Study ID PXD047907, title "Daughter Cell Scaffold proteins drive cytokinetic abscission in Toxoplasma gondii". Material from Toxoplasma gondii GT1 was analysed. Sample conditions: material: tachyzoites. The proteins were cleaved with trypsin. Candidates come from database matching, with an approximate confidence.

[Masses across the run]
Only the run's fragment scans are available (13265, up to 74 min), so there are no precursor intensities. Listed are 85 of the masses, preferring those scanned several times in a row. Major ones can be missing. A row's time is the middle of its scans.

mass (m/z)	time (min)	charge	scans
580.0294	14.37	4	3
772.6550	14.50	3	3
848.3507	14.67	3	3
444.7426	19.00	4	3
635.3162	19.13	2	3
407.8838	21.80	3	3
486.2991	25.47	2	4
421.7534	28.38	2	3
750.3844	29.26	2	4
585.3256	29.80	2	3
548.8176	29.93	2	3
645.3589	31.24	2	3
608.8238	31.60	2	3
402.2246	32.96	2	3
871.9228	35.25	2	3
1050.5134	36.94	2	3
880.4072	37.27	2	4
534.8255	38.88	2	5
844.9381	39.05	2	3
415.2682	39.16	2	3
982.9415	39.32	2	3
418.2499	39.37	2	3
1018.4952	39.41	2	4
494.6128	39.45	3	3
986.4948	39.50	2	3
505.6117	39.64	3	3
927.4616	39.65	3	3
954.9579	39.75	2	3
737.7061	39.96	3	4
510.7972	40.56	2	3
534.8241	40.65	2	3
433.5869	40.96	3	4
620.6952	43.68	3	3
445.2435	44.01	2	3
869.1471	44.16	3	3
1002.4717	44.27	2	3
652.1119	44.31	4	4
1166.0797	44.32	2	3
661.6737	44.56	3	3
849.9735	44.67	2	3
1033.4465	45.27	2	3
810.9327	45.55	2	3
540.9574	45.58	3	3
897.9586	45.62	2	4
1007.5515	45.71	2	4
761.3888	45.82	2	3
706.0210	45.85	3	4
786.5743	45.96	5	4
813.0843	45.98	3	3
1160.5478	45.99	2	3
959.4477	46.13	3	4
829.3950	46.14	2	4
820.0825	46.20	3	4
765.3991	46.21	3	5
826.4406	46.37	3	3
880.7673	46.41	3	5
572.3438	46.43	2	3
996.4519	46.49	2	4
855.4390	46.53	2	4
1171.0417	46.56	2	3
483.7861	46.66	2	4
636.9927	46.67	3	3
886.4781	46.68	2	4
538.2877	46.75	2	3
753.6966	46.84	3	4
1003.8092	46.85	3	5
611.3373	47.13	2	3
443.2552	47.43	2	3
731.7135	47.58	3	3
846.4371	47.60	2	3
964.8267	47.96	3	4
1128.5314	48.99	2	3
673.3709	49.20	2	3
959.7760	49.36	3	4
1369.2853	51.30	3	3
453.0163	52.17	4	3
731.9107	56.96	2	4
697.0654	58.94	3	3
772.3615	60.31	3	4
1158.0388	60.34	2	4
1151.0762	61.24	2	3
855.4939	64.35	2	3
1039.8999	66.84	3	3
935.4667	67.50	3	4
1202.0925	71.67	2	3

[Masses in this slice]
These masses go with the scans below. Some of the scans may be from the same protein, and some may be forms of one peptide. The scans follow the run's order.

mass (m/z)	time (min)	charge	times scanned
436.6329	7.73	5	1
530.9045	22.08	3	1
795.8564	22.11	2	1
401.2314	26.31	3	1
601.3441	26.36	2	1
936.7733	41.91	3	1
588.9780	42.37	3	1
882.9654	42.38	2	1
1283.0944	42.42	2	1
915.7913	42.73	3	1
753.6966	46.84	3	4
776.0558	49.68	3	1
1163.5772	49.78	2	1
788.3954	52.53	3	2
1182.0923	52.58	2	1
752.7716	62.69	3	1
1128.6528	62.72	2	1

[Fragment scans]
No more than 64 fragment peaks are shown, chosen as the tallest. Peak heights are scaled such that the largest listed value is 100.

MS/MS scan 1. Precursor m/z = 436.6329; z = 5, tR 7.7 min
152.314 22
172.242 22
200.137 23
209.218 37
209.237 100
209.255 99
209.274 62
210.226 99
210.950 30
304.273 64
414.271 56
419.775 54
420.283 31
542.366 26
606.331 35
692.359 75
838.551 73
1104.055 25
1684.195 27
Peptide matches:
  AAAKPAQSAGDDEEPAKKPAVK, probability 60%
Ions assigned: y4 at 414.271 | y8(2+) at 419.775 | y5 at 542.366 | y11(2+) at 606.331 | y13(2+) at 692.359 | y8 at 838.551

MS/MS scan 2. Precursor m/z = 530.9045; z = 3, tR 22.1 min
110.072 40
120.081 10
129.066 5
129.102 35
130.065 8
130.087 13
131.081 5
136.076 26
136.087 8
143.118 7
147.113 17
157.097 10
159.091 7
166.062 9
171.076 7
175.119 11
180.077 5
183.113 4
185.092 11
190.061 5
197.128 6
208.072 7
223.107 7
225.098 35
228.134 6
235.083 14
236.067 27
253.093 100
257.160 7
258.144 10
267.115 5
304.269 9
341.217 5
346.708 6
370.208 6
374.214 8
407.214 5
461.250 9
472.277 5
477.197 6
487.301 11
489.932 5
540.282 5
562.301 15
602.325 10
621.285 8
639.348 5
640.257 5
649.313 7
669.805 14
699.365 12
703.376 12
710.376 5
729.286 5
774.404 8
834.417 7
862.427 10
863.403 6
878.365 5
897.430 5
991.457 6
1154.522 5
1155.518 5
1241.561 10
Peptide matches:
  DHPSYEYHTWQK, probability 99%
Ions assigned: immonium H at 110.072 | y1-H2O at 129.102 | y1-NH3 at 130.087 | immonium Y at 136.076 | y1 at 147.113 | internal PS-CO at 157.097 | immonium W at 159.091 | internal PS at 185.092 | a2 at 225.098 | b2-H2O at 235.083 | b2 at 253.093 | y2-H2O at 257.160 | y2-NH3 at 258.144 | y3 at 461.250 | internal PSYE at 477.197 | y4 at 562.301 | y9(2+) at 621.285 | y10(2+) at 669.805 | y5 at 699.365 | b6 at 729.286 | y6 at 862.427 | y7 at 991.457 | y8 at 1154.522 | y8 M+1 at 1155.518 | y9 at 1241.561

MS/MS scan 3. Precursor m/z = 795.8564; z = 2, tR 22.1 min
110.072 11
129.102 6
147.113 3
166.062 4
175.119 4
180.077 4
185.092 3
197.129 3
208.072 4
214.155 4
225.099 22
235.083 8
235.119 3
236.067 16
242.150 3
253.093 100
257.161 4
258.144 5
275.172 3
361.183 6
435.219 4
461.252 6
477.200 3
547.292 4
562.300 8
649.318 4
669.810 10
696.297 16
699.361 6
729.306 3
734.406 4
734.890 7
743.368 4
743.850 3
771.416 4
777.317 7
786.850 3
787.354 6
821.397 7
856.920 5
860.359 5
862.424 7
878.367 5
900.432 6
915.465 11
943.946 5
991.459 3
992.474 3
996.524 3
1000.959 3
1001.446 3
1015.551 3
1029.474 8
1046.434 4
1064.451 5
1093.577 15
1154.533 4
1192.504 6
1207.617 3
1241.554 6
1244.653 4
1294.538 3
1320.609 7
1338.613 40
The same neutral mass as scan 2, at another charge and at about the same time. The peaks in common include that scan's y3, y4, y5, y6, y7, y8, y9 and y10(2+).
Peptide matches:
  DHPSYEYHTWQK, probability 99%
Ions assigned: immonium H at 110.072 | y1-H2O at 129.102 | y1 at 147.113 | internal PS at 185.092 | a2 at 225.099 | b2-H2O at 235.083 | internal HP at 235.119 | b2 at 253.093 | y2-H2O at 257.161 | y2-NH3 at 258.144 | y2 at 275.172 | y3 at 461.252 | internal PSYE at 477.200 | y4 at 562.300 | y10(2+) at 669.810 | y5 at 699.361 | internal PSYEYH at 777.317 | precursor-H2O(2+) at 786.850 | y6 at 862.424 | y7 at 991.459 | y8 at 1154.533 | y9 at 1241.554 | y10-H2O at 1320.609 | y10 at 1338.613

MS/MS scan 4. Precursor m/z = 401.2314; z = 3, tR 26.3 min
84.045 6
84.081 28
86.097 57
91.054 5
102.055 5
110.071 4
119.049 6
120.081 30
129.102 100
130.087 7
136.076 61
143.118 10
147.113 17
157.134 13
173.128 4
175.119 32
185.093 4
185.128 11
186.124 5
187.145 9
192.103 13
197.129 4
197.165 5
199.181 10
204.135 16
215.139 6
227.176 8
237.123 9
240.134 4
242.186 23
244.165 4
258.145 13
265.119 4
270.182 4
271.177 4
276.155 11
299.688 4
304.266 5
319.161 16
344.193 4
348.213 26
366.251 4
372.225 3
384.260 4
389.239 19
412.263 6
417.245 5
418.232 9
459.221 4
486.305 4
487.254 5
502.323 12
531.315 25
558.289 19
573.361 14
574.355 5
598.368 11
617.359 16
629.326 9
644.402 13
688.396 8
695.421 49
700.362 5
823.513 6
Peptide matches:
  SGKVDAAALLEK, probability 99%
Ions assigned: immonium E-H2O at 84.045 | immonium K-NH3 at 84.081 | immonium L/I at 86.097 | immonium E at 102.055 | y1-H2O at 129.102 | y1-NH3 at 130.087 | y1 at 147.113 | y2-H2O at 258.145 | y2 at 276.155 | b4 at 372.225 | y3 at 389.239 | b5 at 487.254 | y4 at 502.323 | b6 at 558.289 | y5 at 573.361 | b7 at 629.326 | y6 at 644.402 | b8 at 700.362

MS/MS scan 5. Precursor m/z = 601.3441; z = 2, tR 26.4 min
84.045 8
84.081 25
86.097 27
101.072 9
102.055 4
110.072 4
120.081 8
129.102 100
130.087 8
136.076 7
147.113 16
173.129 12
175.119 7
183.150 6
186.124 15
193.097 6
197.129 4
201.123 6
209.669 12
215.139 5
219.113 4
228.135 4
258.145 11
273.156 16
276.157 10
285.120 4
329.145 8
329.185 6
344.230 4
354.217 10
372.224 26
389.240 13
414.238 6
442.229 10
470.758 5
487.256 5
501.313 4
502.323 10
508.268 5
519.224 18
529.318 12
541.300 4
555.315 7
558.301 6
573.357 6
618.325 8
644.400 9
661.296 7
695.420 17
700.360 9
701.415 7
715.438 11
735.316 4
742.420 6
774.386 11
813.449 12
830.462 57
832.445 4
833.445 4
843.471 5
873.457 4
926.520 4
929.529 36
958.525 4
The same neutral mass as scan 4, in a different charge state and at about the same time. Recurring here: that scan's b5, b8, y1, y2, y3, y4, y5 and y6.
Peptide matches:
  SGKVDAAALLEK, probability 99%
Ions assigned: immonium E-H2O at 84.045 | immonium K-NH3 at 84.081 | immonium L/I at 86.097 | immonium E at 102.055 | y1-H2O at 129.102 | y1-NH3 at 130.087 | y1 at 147.113 | internal GK at 186.124 | y2-H2O at 258.145 | b3 at 273.156 | y2 at 276.157 | internal DAAA at 329.145 | a4 at 344.230 | b4-H2O at 354.217 | b4 at 372.224 | y3 at 389.240 | internal KVDA at 414.238 | b5 at 487.256 | y4 at 502.323 | y10(2+) at 529.318 | y5 at 573.357 | y6 at 644.400 | b8 at 700.360 | y7 at 715.438 | b9 at 813.449 | y8 at 830.462 | b10 at 926.520 | y9 at 929.529

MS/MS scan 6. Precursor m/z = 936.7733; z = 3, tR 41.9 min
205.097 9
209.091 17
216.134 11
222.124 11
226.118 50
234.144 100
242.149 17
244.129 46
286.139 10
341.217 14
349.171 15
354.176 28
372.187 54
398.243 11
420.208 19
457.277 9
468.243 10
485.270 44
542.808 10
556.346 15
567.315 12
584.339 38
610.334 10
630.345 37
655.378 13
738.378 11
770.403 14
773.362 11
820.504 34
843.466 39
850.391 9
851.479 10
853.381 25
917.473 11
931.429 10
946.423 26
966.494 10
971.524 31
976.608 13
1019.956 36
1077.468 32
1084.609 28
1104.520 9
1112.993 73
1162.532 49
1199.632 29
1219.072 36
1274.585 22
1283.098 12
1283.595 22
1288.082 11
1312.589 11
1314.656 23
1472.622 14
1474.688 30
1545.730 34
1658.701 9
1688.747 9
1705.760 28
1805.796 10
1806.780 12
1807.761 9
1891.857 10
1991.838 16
Peptide matches:
  DKQLVADFWC[Carbamidomethyl]AC[Carbamidomethyl]DDIQGRPIADSK, probability 99%
Ions assigned: a2 at 216.134 | b2-H2O at 226.118 | y2 at 234.144 | internal QL at 242.149 | b2 at 244.129 | internal VAD at 286.139 | internal QLV at 341.217 | y3 at 349.171 | b3-H2O at 354.176 | b3 at 372.187 | y4 at 420.208 | a4 at 457.277 | b4-NH3 at 468.243 | b4 at 485.270 | y10(2+) at 542.808 | a5 at 556.346 | b5-NH3 at 567.315 | b5 at 584.339 | y6 at 630.345 | b6 at 655.378 | b7 at 770.403 | y14(2+) at 773.362 | y8 at 843.466 | y15(2+) at 853.381 | b8 at 917.473 | y16(2+) at 946.423 | y9 at 971.524 | y17(2+) at 1019.956 | y18(2+) at 1077.468 | y10 at 1084.609 | y19(2+) at 1112.993 | y20(2+) at 1162.532 | y11 at 1199.632 | y21(2+) at 1219.072 | y22-NH3(2+) at 1274.585 | y22(2+) at 1283.098 | y22(2+) M+1 at 1283.595 | b22(2+) at 1288.082 | y12 at 1314.656 | y13 at 1474.688 | y14 at 1545.730 | y15-NH3 at 1688.747 | y15 at 1705.760

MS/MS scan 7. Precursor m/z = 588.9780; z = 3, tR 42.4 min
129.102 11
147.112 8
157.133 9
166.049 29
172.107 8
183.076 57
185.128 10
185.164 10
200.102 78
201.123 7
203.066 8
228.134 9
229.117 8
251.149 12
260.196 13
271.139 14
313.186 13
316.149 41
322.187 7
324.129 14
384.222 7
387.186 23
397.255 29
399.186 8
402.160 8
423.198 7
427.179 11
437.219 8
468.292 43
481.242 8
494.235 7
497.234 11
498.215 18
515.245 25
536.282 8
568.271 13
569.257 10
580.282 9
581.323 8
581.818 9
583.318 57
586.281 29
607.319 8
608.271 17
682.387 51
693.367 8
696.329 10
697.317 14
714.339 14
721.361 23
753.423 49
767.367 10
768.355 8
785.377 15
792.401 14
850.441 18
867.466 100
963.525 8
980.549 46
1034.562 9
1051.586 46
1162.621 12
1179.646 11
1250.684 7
Peptide matches:
  AQSDLAQALNAVDAHLK, probability 99%
Ions assigned: y1-H2O at 129.102 | y1 at 147.112 | internal LA-CO at 157.133 | a2 at 172.107 | b2-NH3 at 183.076 | internal LA at 185.128 | b2 at 200.102 | internal DL-CO at 201.123 | internal SD at 203.066 | internal LN at 228.134 | internal DL at 229.117 | internal HL at 251.149 | y2 at 260.196 | internal AQA at 271.139 | internal LAQ at 313.186 | internal SDL at 316.149 | internal AHL at 322.187 | internal DAH at 324.129 | internal LAQA at 384.222 | internal SDLA at 387.186 | y3 at 397.255 | b4 at 402.160 | internal VDAH at 423.198 | y4 at 468.292 | b5-H2O at 497.234 | b5-NH3 at 498.215 | b5 at 515.245 | b6-H2O at 568.271 | b6-NH3 at 569.257 | y11-H2O(2+) at 581.323 | y11-NH3(2+) at 581.818 | y5 at 583.318 | b6 at 586.281 | y6 at 682.387 | b7-H2O at 696.329 | b7-NH3 at 697.317 | b7 at 714.339 | y7 at 753.423 | b8-H2O at 767.367 | b8-NH3 at 768.355 | b8 at 785.377 | y8-NH3 at 850.441 | y8 at 867.466 | y9-NH3 at 963.525 | y9 at 980.549 | y10-NH3 at 1034.562 | y10 at 1051.586 | y11-NH3 at 1162.621 | y11 at 1179.646 | y12 at 1250.684

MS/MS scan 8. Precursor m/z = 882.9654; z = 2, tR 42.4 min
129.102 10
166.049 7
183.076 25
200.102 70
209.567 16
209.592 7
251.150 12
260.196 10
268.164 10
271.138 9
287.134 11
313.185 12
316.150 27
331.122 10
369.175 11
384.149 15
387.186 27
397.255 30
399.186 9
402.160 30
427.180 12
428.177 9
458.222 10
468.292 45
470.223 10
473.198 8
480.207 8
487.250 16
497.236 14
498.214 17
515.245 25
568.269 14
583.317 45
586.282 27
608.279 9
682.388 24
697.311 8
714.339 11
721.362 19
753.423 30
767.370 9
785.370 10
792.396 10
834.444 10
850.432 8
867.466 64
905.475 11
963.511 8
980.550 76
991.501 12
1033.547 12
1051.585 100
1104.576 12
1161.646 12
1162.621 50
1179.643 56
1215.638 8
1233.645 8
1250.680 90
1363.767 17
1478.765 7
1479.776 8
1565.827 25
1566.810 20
Same neutral mass as scan 7, in a different charge state and at about the same time. The peaks in common include scan 7's y5, y6, y7, y8, y9, y10, y11 and y12.
Peptide matches:
  AQSDLAQALNAVDAHLK, probability 99%
Ions assigned: y1-H2O at 129.102 | b2-NH3 at 183.076 | b2 at 200.102 | internal HL at 251.150 | y2 at 260.196 | internal AQA at 271.138 | b3 at 287.134 | internal LAQ at 313.185 | internal SDL at 316.150 | internal QSD at 331.122 | b4-H2O at 384.149 | internal SDLA at 387.186 | y3 at 397.255 | b4 at 402.160 | y4 at 468.292 | a5 at 487.250 | b5-H2O at 497.236 | b5-NH3 at 498.214 | b5 at 515.245 | b6-H2O at 568.269 | y5 at 583.317 | b6 at 586.282 | y6 at 682.388 | b7-NH3 at 697.311 | b7 at 714.339 | y7 at 753.423 | b8-H2O at 767.370 | b8 at 785.370 | y8-NH3 at 850.432 | y8 at 867.466 | y9 at 980.550 | y10 at 1051.585 | y11-NH3 at 1162.621 | y11 at 1179.643 | y12-NH3 at 1233.645 | y12 at 1250.680 | y13 at 1363.767 | y15 at 1565.827

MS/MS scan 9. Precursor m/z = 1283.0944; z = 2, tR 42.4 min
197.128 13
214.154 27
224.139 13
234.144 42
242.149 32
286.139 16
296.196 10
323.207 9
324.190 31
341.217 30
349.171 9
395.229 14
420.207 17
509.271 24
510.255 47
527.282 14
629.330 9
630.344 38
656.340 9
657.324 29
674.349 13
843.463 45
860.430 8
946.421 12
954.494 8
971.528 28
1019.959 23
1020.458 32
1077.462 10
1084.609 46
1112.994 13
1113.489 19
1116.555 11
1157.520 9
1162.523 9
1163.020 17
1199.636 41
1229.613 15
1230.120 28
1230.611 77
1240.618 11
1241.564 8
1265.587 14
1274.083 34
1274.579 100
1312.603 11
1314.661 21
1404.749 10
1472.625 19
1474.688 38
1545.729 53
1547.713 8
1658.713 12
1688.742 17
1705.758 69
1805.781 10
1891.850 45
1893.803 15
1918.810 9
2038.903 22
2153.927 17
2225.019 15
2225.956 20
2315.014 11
Compared with scan 6, this peptide measures about 243.12 Da lighter. Recurring here: scan 6's y13, y14, y15, y16(2+), y17(2+), y18(2+), y19(2+) and y20(2+). Shifted by that mass: scan 6's b4 to 242.149 (b2 here), b5 to 341.217 (b3 here), b7 to 527.282 (b5 here), b8 to 674.349 (b6 here).
Peptide matches:
  QLVADFWC[Carbamidomethyl]AC[Carbamidomethyl]DDIQGRPIADSK, probability 99%
Ions assigned: a2 at 214.154 | b2-H2O at 224.139 | y2 at 234.144 | b2 at 242.149 | internal VAD at 286.139 | b3-H2O at 323.207 | b3-NH3 at 324.190 | b3 at 341.217 | y3 at 349.171 | b4-NH3 at 395.229 | y4 at 420.207 | b5-H2O at 509.271 | b5-NH3 at 510.255 | b5 at 527.282 | y6 at 630.344 | b6-H2O at 656.340 | b6-NH3 at 657.324 | b6 at 674.349 | y8 at 843.463 | b7 at 860.430 | y16(2+) at 946.421 | y9-NH3 at 954.494 | y9 at 971.528 | y17(2+) at 1019.959 | b8 at 1020.458 | y18(2+) at 1077.462 | y10 at 1084.609 | y19(2+) at 1112.994 | y19(2+) M+1 at 1113.489 | b20-H2O(2+) at 1157.520 | y20(2+) at 1162.523 | y20(2+) M+1 at 1163.020 | y11 at 1199.636 | precursor-H2O(2+) at 1274.083 | precursor-NH3(2+) at 1274.579 | y12 at 1314.661 | y13 at 1474.688 | y14 at 1545.729 | y15-NH3 at 1688.742 | y15 at 1705.758 | y16 at 1891.850 | b16-NH3 at 1918.810 | y17 at 2038.903 | y18 at 2153.927 | b20-NH3 at 2315.014

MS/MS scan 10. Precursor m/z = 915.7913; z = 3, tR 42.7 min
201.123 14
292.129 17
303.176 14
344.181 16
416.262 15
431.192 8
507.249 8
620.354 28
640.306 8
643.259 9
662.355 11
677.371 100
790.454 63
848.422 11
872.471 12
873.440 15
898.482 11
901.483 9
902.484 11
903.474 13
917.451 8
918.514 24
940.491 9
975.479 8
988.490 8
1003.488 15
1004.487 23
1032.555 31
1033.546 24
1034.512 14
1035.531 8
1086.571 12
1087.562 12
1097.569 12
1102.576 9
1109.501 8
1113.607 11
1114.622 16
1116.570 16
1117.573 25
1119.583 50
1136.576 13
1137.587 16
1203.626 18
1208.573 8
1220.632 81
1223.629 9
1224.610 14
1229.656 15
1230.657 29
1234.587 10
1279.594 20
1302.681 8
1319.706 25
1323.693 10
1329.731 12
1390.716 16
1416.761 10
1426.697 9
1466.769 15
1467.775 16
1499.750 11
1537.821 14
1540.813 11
Peptide matches:
  YQKLEGEC[Carbamidomethyl]TVAFVTSNQLGGFLQR, probability 99%
Ions assigned: internal TV at 201.123 | b2 at 292.129 | y2 at 303.176 | y3 at 416.262 | internal TSNQ at 431.192 | y5 at 620.354 | b11(2+) at 640.306 | b5 at 662.355 | y6 at 677.371 | y7 at 790.454 | b7 at 848.422 | y8-NH3 at 901.483 | y8 at 918.514 | y17-H2O(2+) at 940.491 | y9 at 1032.555 | y10-NH3 at 1102.576 | b9 at 1109.501 | y10 at 1119.583 | y11-NH3 at 1203.626 | b10 at 1208.573 | y11 at 1220.632 | b11 at 1279.594 | y12-NH3 at 1302.681 | y12 at 1319.706 | y13 at 1466.769 | y13 M+1 at 1467.775 | y14 at 1537.821

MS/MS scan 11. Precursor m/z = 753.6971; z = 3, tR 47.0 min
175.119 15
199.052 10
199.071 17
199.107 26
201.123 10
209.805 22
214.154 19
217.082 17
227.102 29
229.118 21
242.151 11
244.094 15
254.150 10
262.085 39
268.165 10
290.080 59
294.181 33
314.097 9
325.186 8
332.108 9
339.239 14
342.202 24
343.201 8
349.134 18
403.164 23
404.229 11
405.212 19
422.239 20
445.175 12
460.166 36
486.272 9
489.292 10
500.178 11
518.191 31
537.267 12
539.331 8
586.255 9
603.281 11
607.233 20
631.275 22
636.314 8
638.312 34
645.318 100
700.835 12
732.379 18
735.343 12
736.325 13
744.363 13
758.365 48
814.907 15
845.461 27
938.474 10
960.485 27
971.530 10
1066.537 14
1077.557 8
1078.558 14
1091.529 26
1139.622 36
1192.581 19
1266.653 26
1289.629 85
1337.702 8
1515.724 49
Peptide matches:
  C[Carbamidomethyl]ELDLLPEPTMDLNEWKR, probability 99%
Ions assigned: y1 at 175.119 | internal PT at 199.107 | internal LD-CO at 201.123 | internal PE at 227.102 | internal LD at 229.118 | internal NE at 244.094 | a2 at 262.085 | b2 at 290.080 | internal LDL at 342.202 | b3 at 403.164 | internal PTMD at 445.175 | y3 at 489.292 | b4-H2O at 500.178 | b4 at 518.191 | y8-H2O(2+) at 537.267 | a5 at 603.281 | b5 at 631.275 | y10-H2O(2+) at 636.314 | y10(2+) at 645.318 | y11-H2O(2+) at 700.835 | y5 at 732.379 | b6 at 744.363 | y12(2+) at 758.365 | y13(2+) at 814.907 | y6 at 845.461 | y7 at 960.485 | y8 at 1091.529 | y9 at 1192.581 | y10 at 1289.629 | y12 at 1515.724

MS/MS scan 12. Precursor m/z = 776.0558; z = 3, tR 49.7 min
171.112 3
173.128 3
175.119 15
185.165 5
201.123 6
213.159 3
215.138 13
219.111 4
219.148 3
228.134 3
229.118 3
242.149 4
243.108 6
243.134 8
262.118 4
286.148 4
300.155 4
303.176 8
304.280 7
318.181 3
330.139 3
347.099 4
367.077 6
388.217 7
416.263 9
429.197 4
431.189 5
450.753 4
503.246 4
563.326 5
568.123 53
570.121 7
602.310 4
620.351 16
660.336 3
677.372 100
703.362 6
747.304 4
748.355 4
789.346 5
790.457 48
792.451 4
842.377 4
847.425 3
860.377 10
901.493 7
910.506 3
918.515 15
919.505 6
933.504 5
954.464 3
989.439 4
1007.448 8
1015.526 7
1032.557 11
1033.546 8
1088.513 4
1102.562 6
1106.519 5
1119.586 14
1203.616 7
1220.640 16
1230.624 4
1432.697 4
Relative to scan 10, this peptide measures about 419.21 Da lighter. Recurring here: scan 10's y3, y5, y6, y7, y8, y9, y10 and y11. Shifted by that mass: scan 10's b11 to 860.377 (b8 here).
Peptide matches:
  LEGEC[Carbamidomethyl]TVAFVTSNQLGGFLQR, probability 99%
Ions assigned: internal VA at 171.112 | internal TV-CO at 173.128 | y1 at 175.119 | internal TV at 201.123 | a2 at 215.138 | internal AF at 219.111 | internal LGG at 228.134 | internal QL at 242.149 | internal NQ at 243.108 | b2 at 243.134 | internal GGF at 262.118 | y2-NH3 at 286.148 | b3 at 300.155 | y2 at 303.176 | internal VAF at 318.181 | internal SNQ at 330.139 | internal GEC[Carbamidomethyl] at 347.099 | y3 at 416.263 | b4 at 429.197 | internal TSNQ at 431.189 | y4 at 563.326 | y11-NH3(2+) at 602.310 | y5 at 620.351 | y6 at 677.372 | b7 at 789.346 | y7 at 790.457 | b8-H2O at 842.377 | b8 at 860.377 | y8-NH3 at 901.493 | y8 at 918.515 | b9-H2O at 989.439 | b9 at 1007.448 | y9-NH3 at 1015.526 | y9 at 1032.557 | b10-H2O at 1088.513 | y10-NH3 at 1102.562 | b10 at 1106.519 | y10 at 1119.586 | y11-NH3 at 1203.616 | y11 at 1220.640

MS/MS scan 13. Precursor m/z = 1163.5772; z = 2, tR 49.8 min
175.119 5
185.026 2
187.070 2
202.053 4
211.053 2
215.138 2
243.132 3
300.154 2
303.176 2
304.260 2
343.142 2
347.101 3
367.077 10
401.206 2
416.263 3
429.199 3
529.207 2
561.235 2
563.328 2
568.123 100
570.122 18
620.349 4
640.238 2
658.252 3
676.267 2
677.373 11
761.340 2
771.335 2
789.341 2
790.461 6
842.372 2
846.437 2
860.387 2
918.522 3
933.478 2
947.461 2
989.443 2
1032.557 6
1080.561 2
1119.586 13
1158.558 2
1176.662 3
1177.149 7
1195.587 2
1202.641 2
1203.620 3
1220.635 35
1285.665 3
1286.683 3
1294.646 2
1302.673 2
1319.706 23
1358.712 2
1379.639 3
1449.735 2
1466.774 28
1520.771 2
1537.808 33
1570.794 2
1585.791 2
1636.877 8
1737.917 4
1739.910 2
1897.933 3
The same neutral mass as scan 12, at another charge and at about the same time. Shared peaks include that scan's y4, y5, y6, y7, y8, y9, y10 and y11.
Peptide matches:
  LEGEC[Carbamidomethyl]TVAFVTSNQLGGFLQR, probability 99%
Ions assigned: y1 at 175.119 | internal EG at 187.070 | a2 at 215.138 | b2 at 243.132 | b3 at 300.154 | y2 at 303.176 | internal GEC[Carbamidomethyl] at 347.101 | y3 at 416.263 | b4 at 429.199 | y4 at 563.328 | y5 at 620.349 | y6 at 677.373 | b7-H2O at 771.335 | b7 at 789.341 | y7 at 790.461 | b8-H2O at 842.372 | b8 at 860.387 | y8 at 918.522 | b9-H2O at 989.443 | y9 at 1032.557 | y10 at 1119.586 | y11-H2O at 1202.641 | y11-NH3 at 1203.620 | y11 at 1220.635 | y12-NH3 at 1302.673 | y12 at 1319.706 | y13-NH3 at 1449.735 | y13 at 1466.774 | y14-NH3 at 1520.771 | y14 at 1537.808 | y15 at 1636.877 | y16 at 1737.917 | y17 at 1897.933

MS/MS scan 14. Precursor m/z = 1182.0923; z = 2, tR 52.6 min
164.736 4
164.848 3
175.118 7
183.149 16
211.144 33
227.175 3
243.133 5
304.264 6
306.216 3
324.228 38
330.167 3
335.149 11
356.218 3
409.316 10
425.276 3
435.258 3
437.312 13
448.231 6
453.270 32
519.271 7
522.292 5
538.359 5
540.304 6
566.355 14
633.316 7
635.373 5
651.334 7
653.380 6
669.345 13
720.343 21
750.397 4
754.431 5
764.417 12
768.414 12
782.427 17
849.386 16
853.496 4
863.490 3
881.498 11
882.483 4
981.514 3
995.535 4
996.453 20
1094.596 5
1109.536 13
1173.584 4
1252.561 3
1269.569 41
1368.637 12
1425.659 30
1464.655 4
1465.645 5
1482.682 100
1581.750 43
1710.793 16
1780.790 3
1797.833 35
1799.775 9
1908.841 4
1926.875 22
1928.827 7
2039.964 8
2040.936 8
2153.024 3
Peptide matches:
  LPLLESEVGGVC[Carbamidomethyl]LFESNAIC[Carbamidomethyl]R, probability 99%
Ions assigned: y1 at 175.118 | a2 at 183.149 | b2 at 211.144 | internal LL at 227.175 | internal LE at 243.133 | b3-H2O at 306.216 | b3 at 324.228 | internal LES at 330.167 | y2 at 335.149 | internal LLE at 356.218 | a4 at 409.316 | b4 at 437.312 | y3 at 448.231 | internal PLLE at 453.270 | y4 at 519.271 | a5 at 538.359 | internal PLLES at 540.304 | b5 at 566.355 | y5 at 633.316 | b6-H2O at 635.373 | b6 at 653.380 | internal PLLESE at 669.345 | y6 at 720.343 | a7 at 754.431 | b7-H2O at 764.417 | b7 at 782.427 | y7 at 849.386 | a8 at 853.496 | b8-H2O at 863.490 | b8 at 881.498 | b10 at 995.535 | y8 at 996.453 | b11 at 1094.596 | y9 at 1109.536 | precursor-NH3(2+) at 1173.584 | y10 at 1269.569 | y11 at 1368.637 | y12 at 1425.659 | y13-H2O at 1464.655 | y13-NH3 at 1465.645 | y13 at 1482.682 | y14 at 1581.750 | y15 at 1710.793 | y16-NH3 at 1780.790 | y16 at 1797.833 | y17-H2O at 1908.841 | y17 at 1926.875 | y18 at 2039.964 | y19 at 2153.024

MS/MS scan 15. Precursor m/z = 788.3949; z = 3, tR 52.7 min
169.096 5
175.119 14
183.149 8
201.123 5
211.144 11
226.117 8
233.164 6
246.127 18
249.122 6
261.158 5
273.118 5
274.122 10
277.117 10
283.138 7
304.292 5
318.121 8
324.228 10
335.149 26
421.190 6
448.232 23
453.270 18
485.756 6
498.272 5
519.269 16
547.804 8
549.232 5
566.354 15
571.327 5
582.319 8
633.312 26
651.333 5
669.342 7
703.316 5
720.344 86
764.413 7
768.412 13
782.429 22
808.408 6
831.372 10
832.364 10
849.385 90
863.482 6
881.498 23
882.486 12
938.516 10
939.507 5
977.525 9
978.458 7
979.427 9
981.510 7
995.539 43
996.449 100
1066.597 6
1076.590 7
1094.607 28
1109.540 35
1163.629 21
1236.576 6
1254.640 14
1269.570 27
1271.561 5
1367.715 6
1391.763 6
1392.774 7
Same neutral mass as scan 14, in a different charge state and at about the same time. Recurring here: that scan's y3, y4, y5, y6, y7, y8, y9 and y10.
Peptide matches:
  LPLLESEVGGVC[Carbamidomethyl]LFESNAIC[Carbamidomethyl]R, probability 95%
Ions assigned: y1 at 175.119 | a2 at 183.149 | b2 at 211.144 | internal LF-CO at 233.164 | internal C[Carbamidomethyl]L-CO at 246.127 | internal FE-CO at 249.122 | internal LF at 261.158 | internal SNA at 273.118 | internal C[Carbamidomethyl]L at 274.122 | internal FE at 277.117 | y2-NH3 at 318.121 | b3 at 324.228 | y2 at 335.149 | internal C[Carbamidomethyl]LF at 421.190 | y3 at 448.232 | internal PLLE at 453.270 | y4 at 519.269 | b5 at 566.354 | y5 at 633.312 | internal PLLESE at 669.342 | y6-NH3 at 703.316 | y6 at 720.344 | b7-H2O at 764.413 | b7 at 782.429 | y7-H2O at 831.372 | y7-NH3 at 832.364 | y7 at 849.385 | b8-H2O at 863.482 | b8 at 881.498 | b9 at 938.516 | b10-H2O at 977.525 | y8-NH3 at 979.427 | b10 at 995.539 | y8 at 996.449 | b11-H2O at 1076.590 | b11 at 1094.607 | y9 at 1109.540 | b12 at 1254.640 | y10 at 1269.570 | b13 at 1367.715

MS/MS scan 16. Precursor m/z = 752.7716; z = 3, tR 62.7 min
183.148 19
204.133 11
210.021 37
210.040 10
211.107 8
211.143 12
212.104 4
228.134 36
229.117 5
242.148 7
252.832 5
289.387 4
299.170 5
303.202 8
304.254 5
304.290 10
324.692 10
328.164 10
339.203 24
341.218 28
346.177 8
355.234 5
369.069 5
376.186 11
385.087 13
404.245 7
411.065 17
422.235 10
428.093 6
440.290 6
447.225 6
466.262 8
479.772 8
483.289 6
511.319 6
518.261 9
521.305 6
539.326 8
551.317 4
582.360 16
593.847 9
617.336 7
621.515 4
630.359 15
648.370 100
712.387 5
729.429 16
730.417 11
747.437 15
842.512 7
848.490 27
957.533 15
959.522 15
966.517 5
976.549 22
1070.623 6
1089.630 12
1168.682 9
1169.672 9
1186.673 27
Peptide matches:
  VQLVAAFLDLPLQTVPFTVGK, probability 99%
Ions assigned: internal LP-CO at 183.148 | y2 at 204.133 | b2-NH3 at 211.107 | internal LP at 211.143 | b2 at 228.134 | internal LD at 229.117 | internal QL at 242.148 | y3 at 303.202 | y6(2+) at 324.692 | internal PFT-H2O at 328.164 | internal PLQ at 339.203 | b3 at 341.218 | internal PFT at 346.177 | internal LVAA at 355.234 | internal FLD at 376.186 | y4 at 404.245 | b4 at 440.290 | internal AFLD at 447.225 | y9-H2O(2+) at 479.772 | b5 at 511.319 | y5 at 551.317 | b6 at 582.360 | y11(2+) at 593.847 | y6-H2O at 630.359 | y6 at 648.370 | b7 at 729.429 | y7-NH3 at 730.417 | y7 at 747.437 | b8 at 842.512 | y8 at 848.490 | b9 at 957.533 | y9-NH3 at 959.522 | y9 at 976.549 | b10 at 1070.623 | y10 at 1089.630 | y11-H2O at 1168.682 | y11-NH3 at 1169.672 | y11 at 1186.673

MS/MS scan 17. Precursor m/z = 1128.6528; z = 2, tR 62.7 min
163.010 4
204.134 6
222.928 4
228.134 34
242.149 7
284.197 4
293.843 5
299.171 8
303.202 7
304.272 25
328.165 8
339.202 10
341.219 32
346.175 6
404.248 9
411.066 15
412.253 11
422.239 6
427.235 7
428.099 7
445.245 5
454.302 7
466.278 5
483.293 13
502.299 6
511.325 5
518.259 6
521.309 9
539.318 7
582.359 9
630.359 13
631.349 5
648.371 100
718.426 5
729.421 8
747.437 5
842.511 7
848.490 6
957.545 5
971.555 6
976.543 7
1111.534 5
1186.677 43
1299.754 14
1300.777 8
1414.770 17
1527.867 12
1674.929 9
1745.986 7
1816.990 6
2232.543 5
Same neutral mass as scan 16, in a different charge state and at about the same time. Shared peaks include scan 16's y2, y3, y4, y6, y7, y8, y9 and y11.
Peptide matches:
  VQLVAAFLDLPLQTVPFTVGK, probability 99%
Ions assigned: y2 at 204.134 | b2 at 228.134 | internal QL at 242.149 | internal LVA at 284.197 | y3 at 303.202 | internal PFT-H2O at 328.165 | internal PLQ at 339.202 | b3 at 341.219 | internal PFT at 346.175 | y4 at 404.248 | internal QLVA at 412.253 | internal TVPF at 445.245 | b5 at 511.325 | internal PLQTV at 539.318 | b6 at 582.359 | y6-H2O at 630.359 | y6-NH3 at 631.349 | y6 at 648.371 | b7 at 729.421 | y7 at 747.437 | b8 at 842.511 | y8 at 848.490 | b9 at 957.545 | y9 at 976.543 | y11 at 1186.677 | y12 at 1299.754 | y13 at 1414.770 | y14 at 1527.867 | y15 at 1674.929 | y16 at 1745.986 | y17 at 1816.990

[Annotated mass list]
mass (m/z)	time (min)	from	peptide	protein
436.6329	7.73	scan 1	AAAKPAQSAGDDEEPAKKPAVK (uncertain)	Putative elongation factor 1-gamma (A0A125YG44), if the peptide is right
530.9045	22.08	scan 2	DHPSYEYHTWQK	Putative elongation factor 1-gamma (A0A125YG44)
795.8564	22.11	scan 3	DHPSYEYHTWQK	Putative elongation factor 1-gamma (A0A125YG44)
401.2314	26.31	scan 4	SGKVDAAALLEK	Putative elongation factor 1-gamma (A0A125YG44)
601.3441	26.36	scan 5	SGKVDAAALLEK	Putative elongation factor 1-gamma (A0A125YG44)
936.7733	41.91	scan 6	DKQLVADFWC[Carbamidomethyl]AC[Carbamidomethyl]DDIQGRPIADSK	Putative elongation factor 1-gamma (A0A125YG44)
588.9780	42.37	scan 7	AQSDLAQALNAVDAHLK	Putative elongation factor 1-gamma (A0A125YG44)
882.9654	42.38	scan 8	AQSDLAQALNAVDAHLK	Putative elongation factor 1-gamma (A0A125YG44)
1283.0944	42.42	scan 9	QLVADFWC[Carbamidomethyl]AC[Carbamidomethyl]DDIQGRPIADSK	Putative elongation factor 1-gamma (A0A125YG44)
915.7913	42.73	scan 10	YQKLEGEC[Carbamidomethyl]TVAFVTSNQLGGFLQR	Putative elongation factor 1-gamma (A0A125YG44)
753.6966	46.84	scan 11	C[Carbamidomethyl]ELDLLPEPTMDLNEWKR	Putative elongation factor 1-gamma (A0A125YG44)
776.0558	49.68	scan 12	LEGEC[Carbamidomethyl]TVAFVTSNQLGGFLQR	Putative elongation factor 1-gamma (A0A125YG44)
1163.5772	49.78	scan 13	LEGEC[Carbamidomethyl]TVAFVTSNQLGGFLQR	Putative elongation factor 1-gamma (A0A125YG44)
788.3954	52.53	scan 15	LPLLESEVGGVC[Carbamidomethyl]LFESNAIC[Carbamidomethyl]R	Putative elongation factor 1-gamma (A0A125YG44)
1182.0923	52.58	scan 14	LPLLESEVGGVC[Carbamidomethyl]LFESNAIC[Carbamidomethyl]R	Putative elongation factor 1-gamma (A0A125YG44)
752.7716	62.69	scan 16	VQLVAAFLDLPLQTVPFTVGK	Putative elongation factor 1-gamma (A0A125YG44)
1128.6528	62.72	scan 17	VQLVAAFLDLPLQTVPFTVGK	Putative elongation factor 1-gamma (A0A125YG44)

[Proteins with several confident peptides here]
- Scans 2, 3, 4, 5, 6, 7, 8, 9, 10, 11, 12, 13, 14, 15, 16 and 17: 10 peptides of Putative elongation factor 1-gamma (TGGT1_300140, A0A125YG44). These scans cover residues 15-35, 51-71, 121-137, 164-175, 236-253, 285-308, 349-360 and 368-391 of its 394 residues. Scan 1 may belong here too.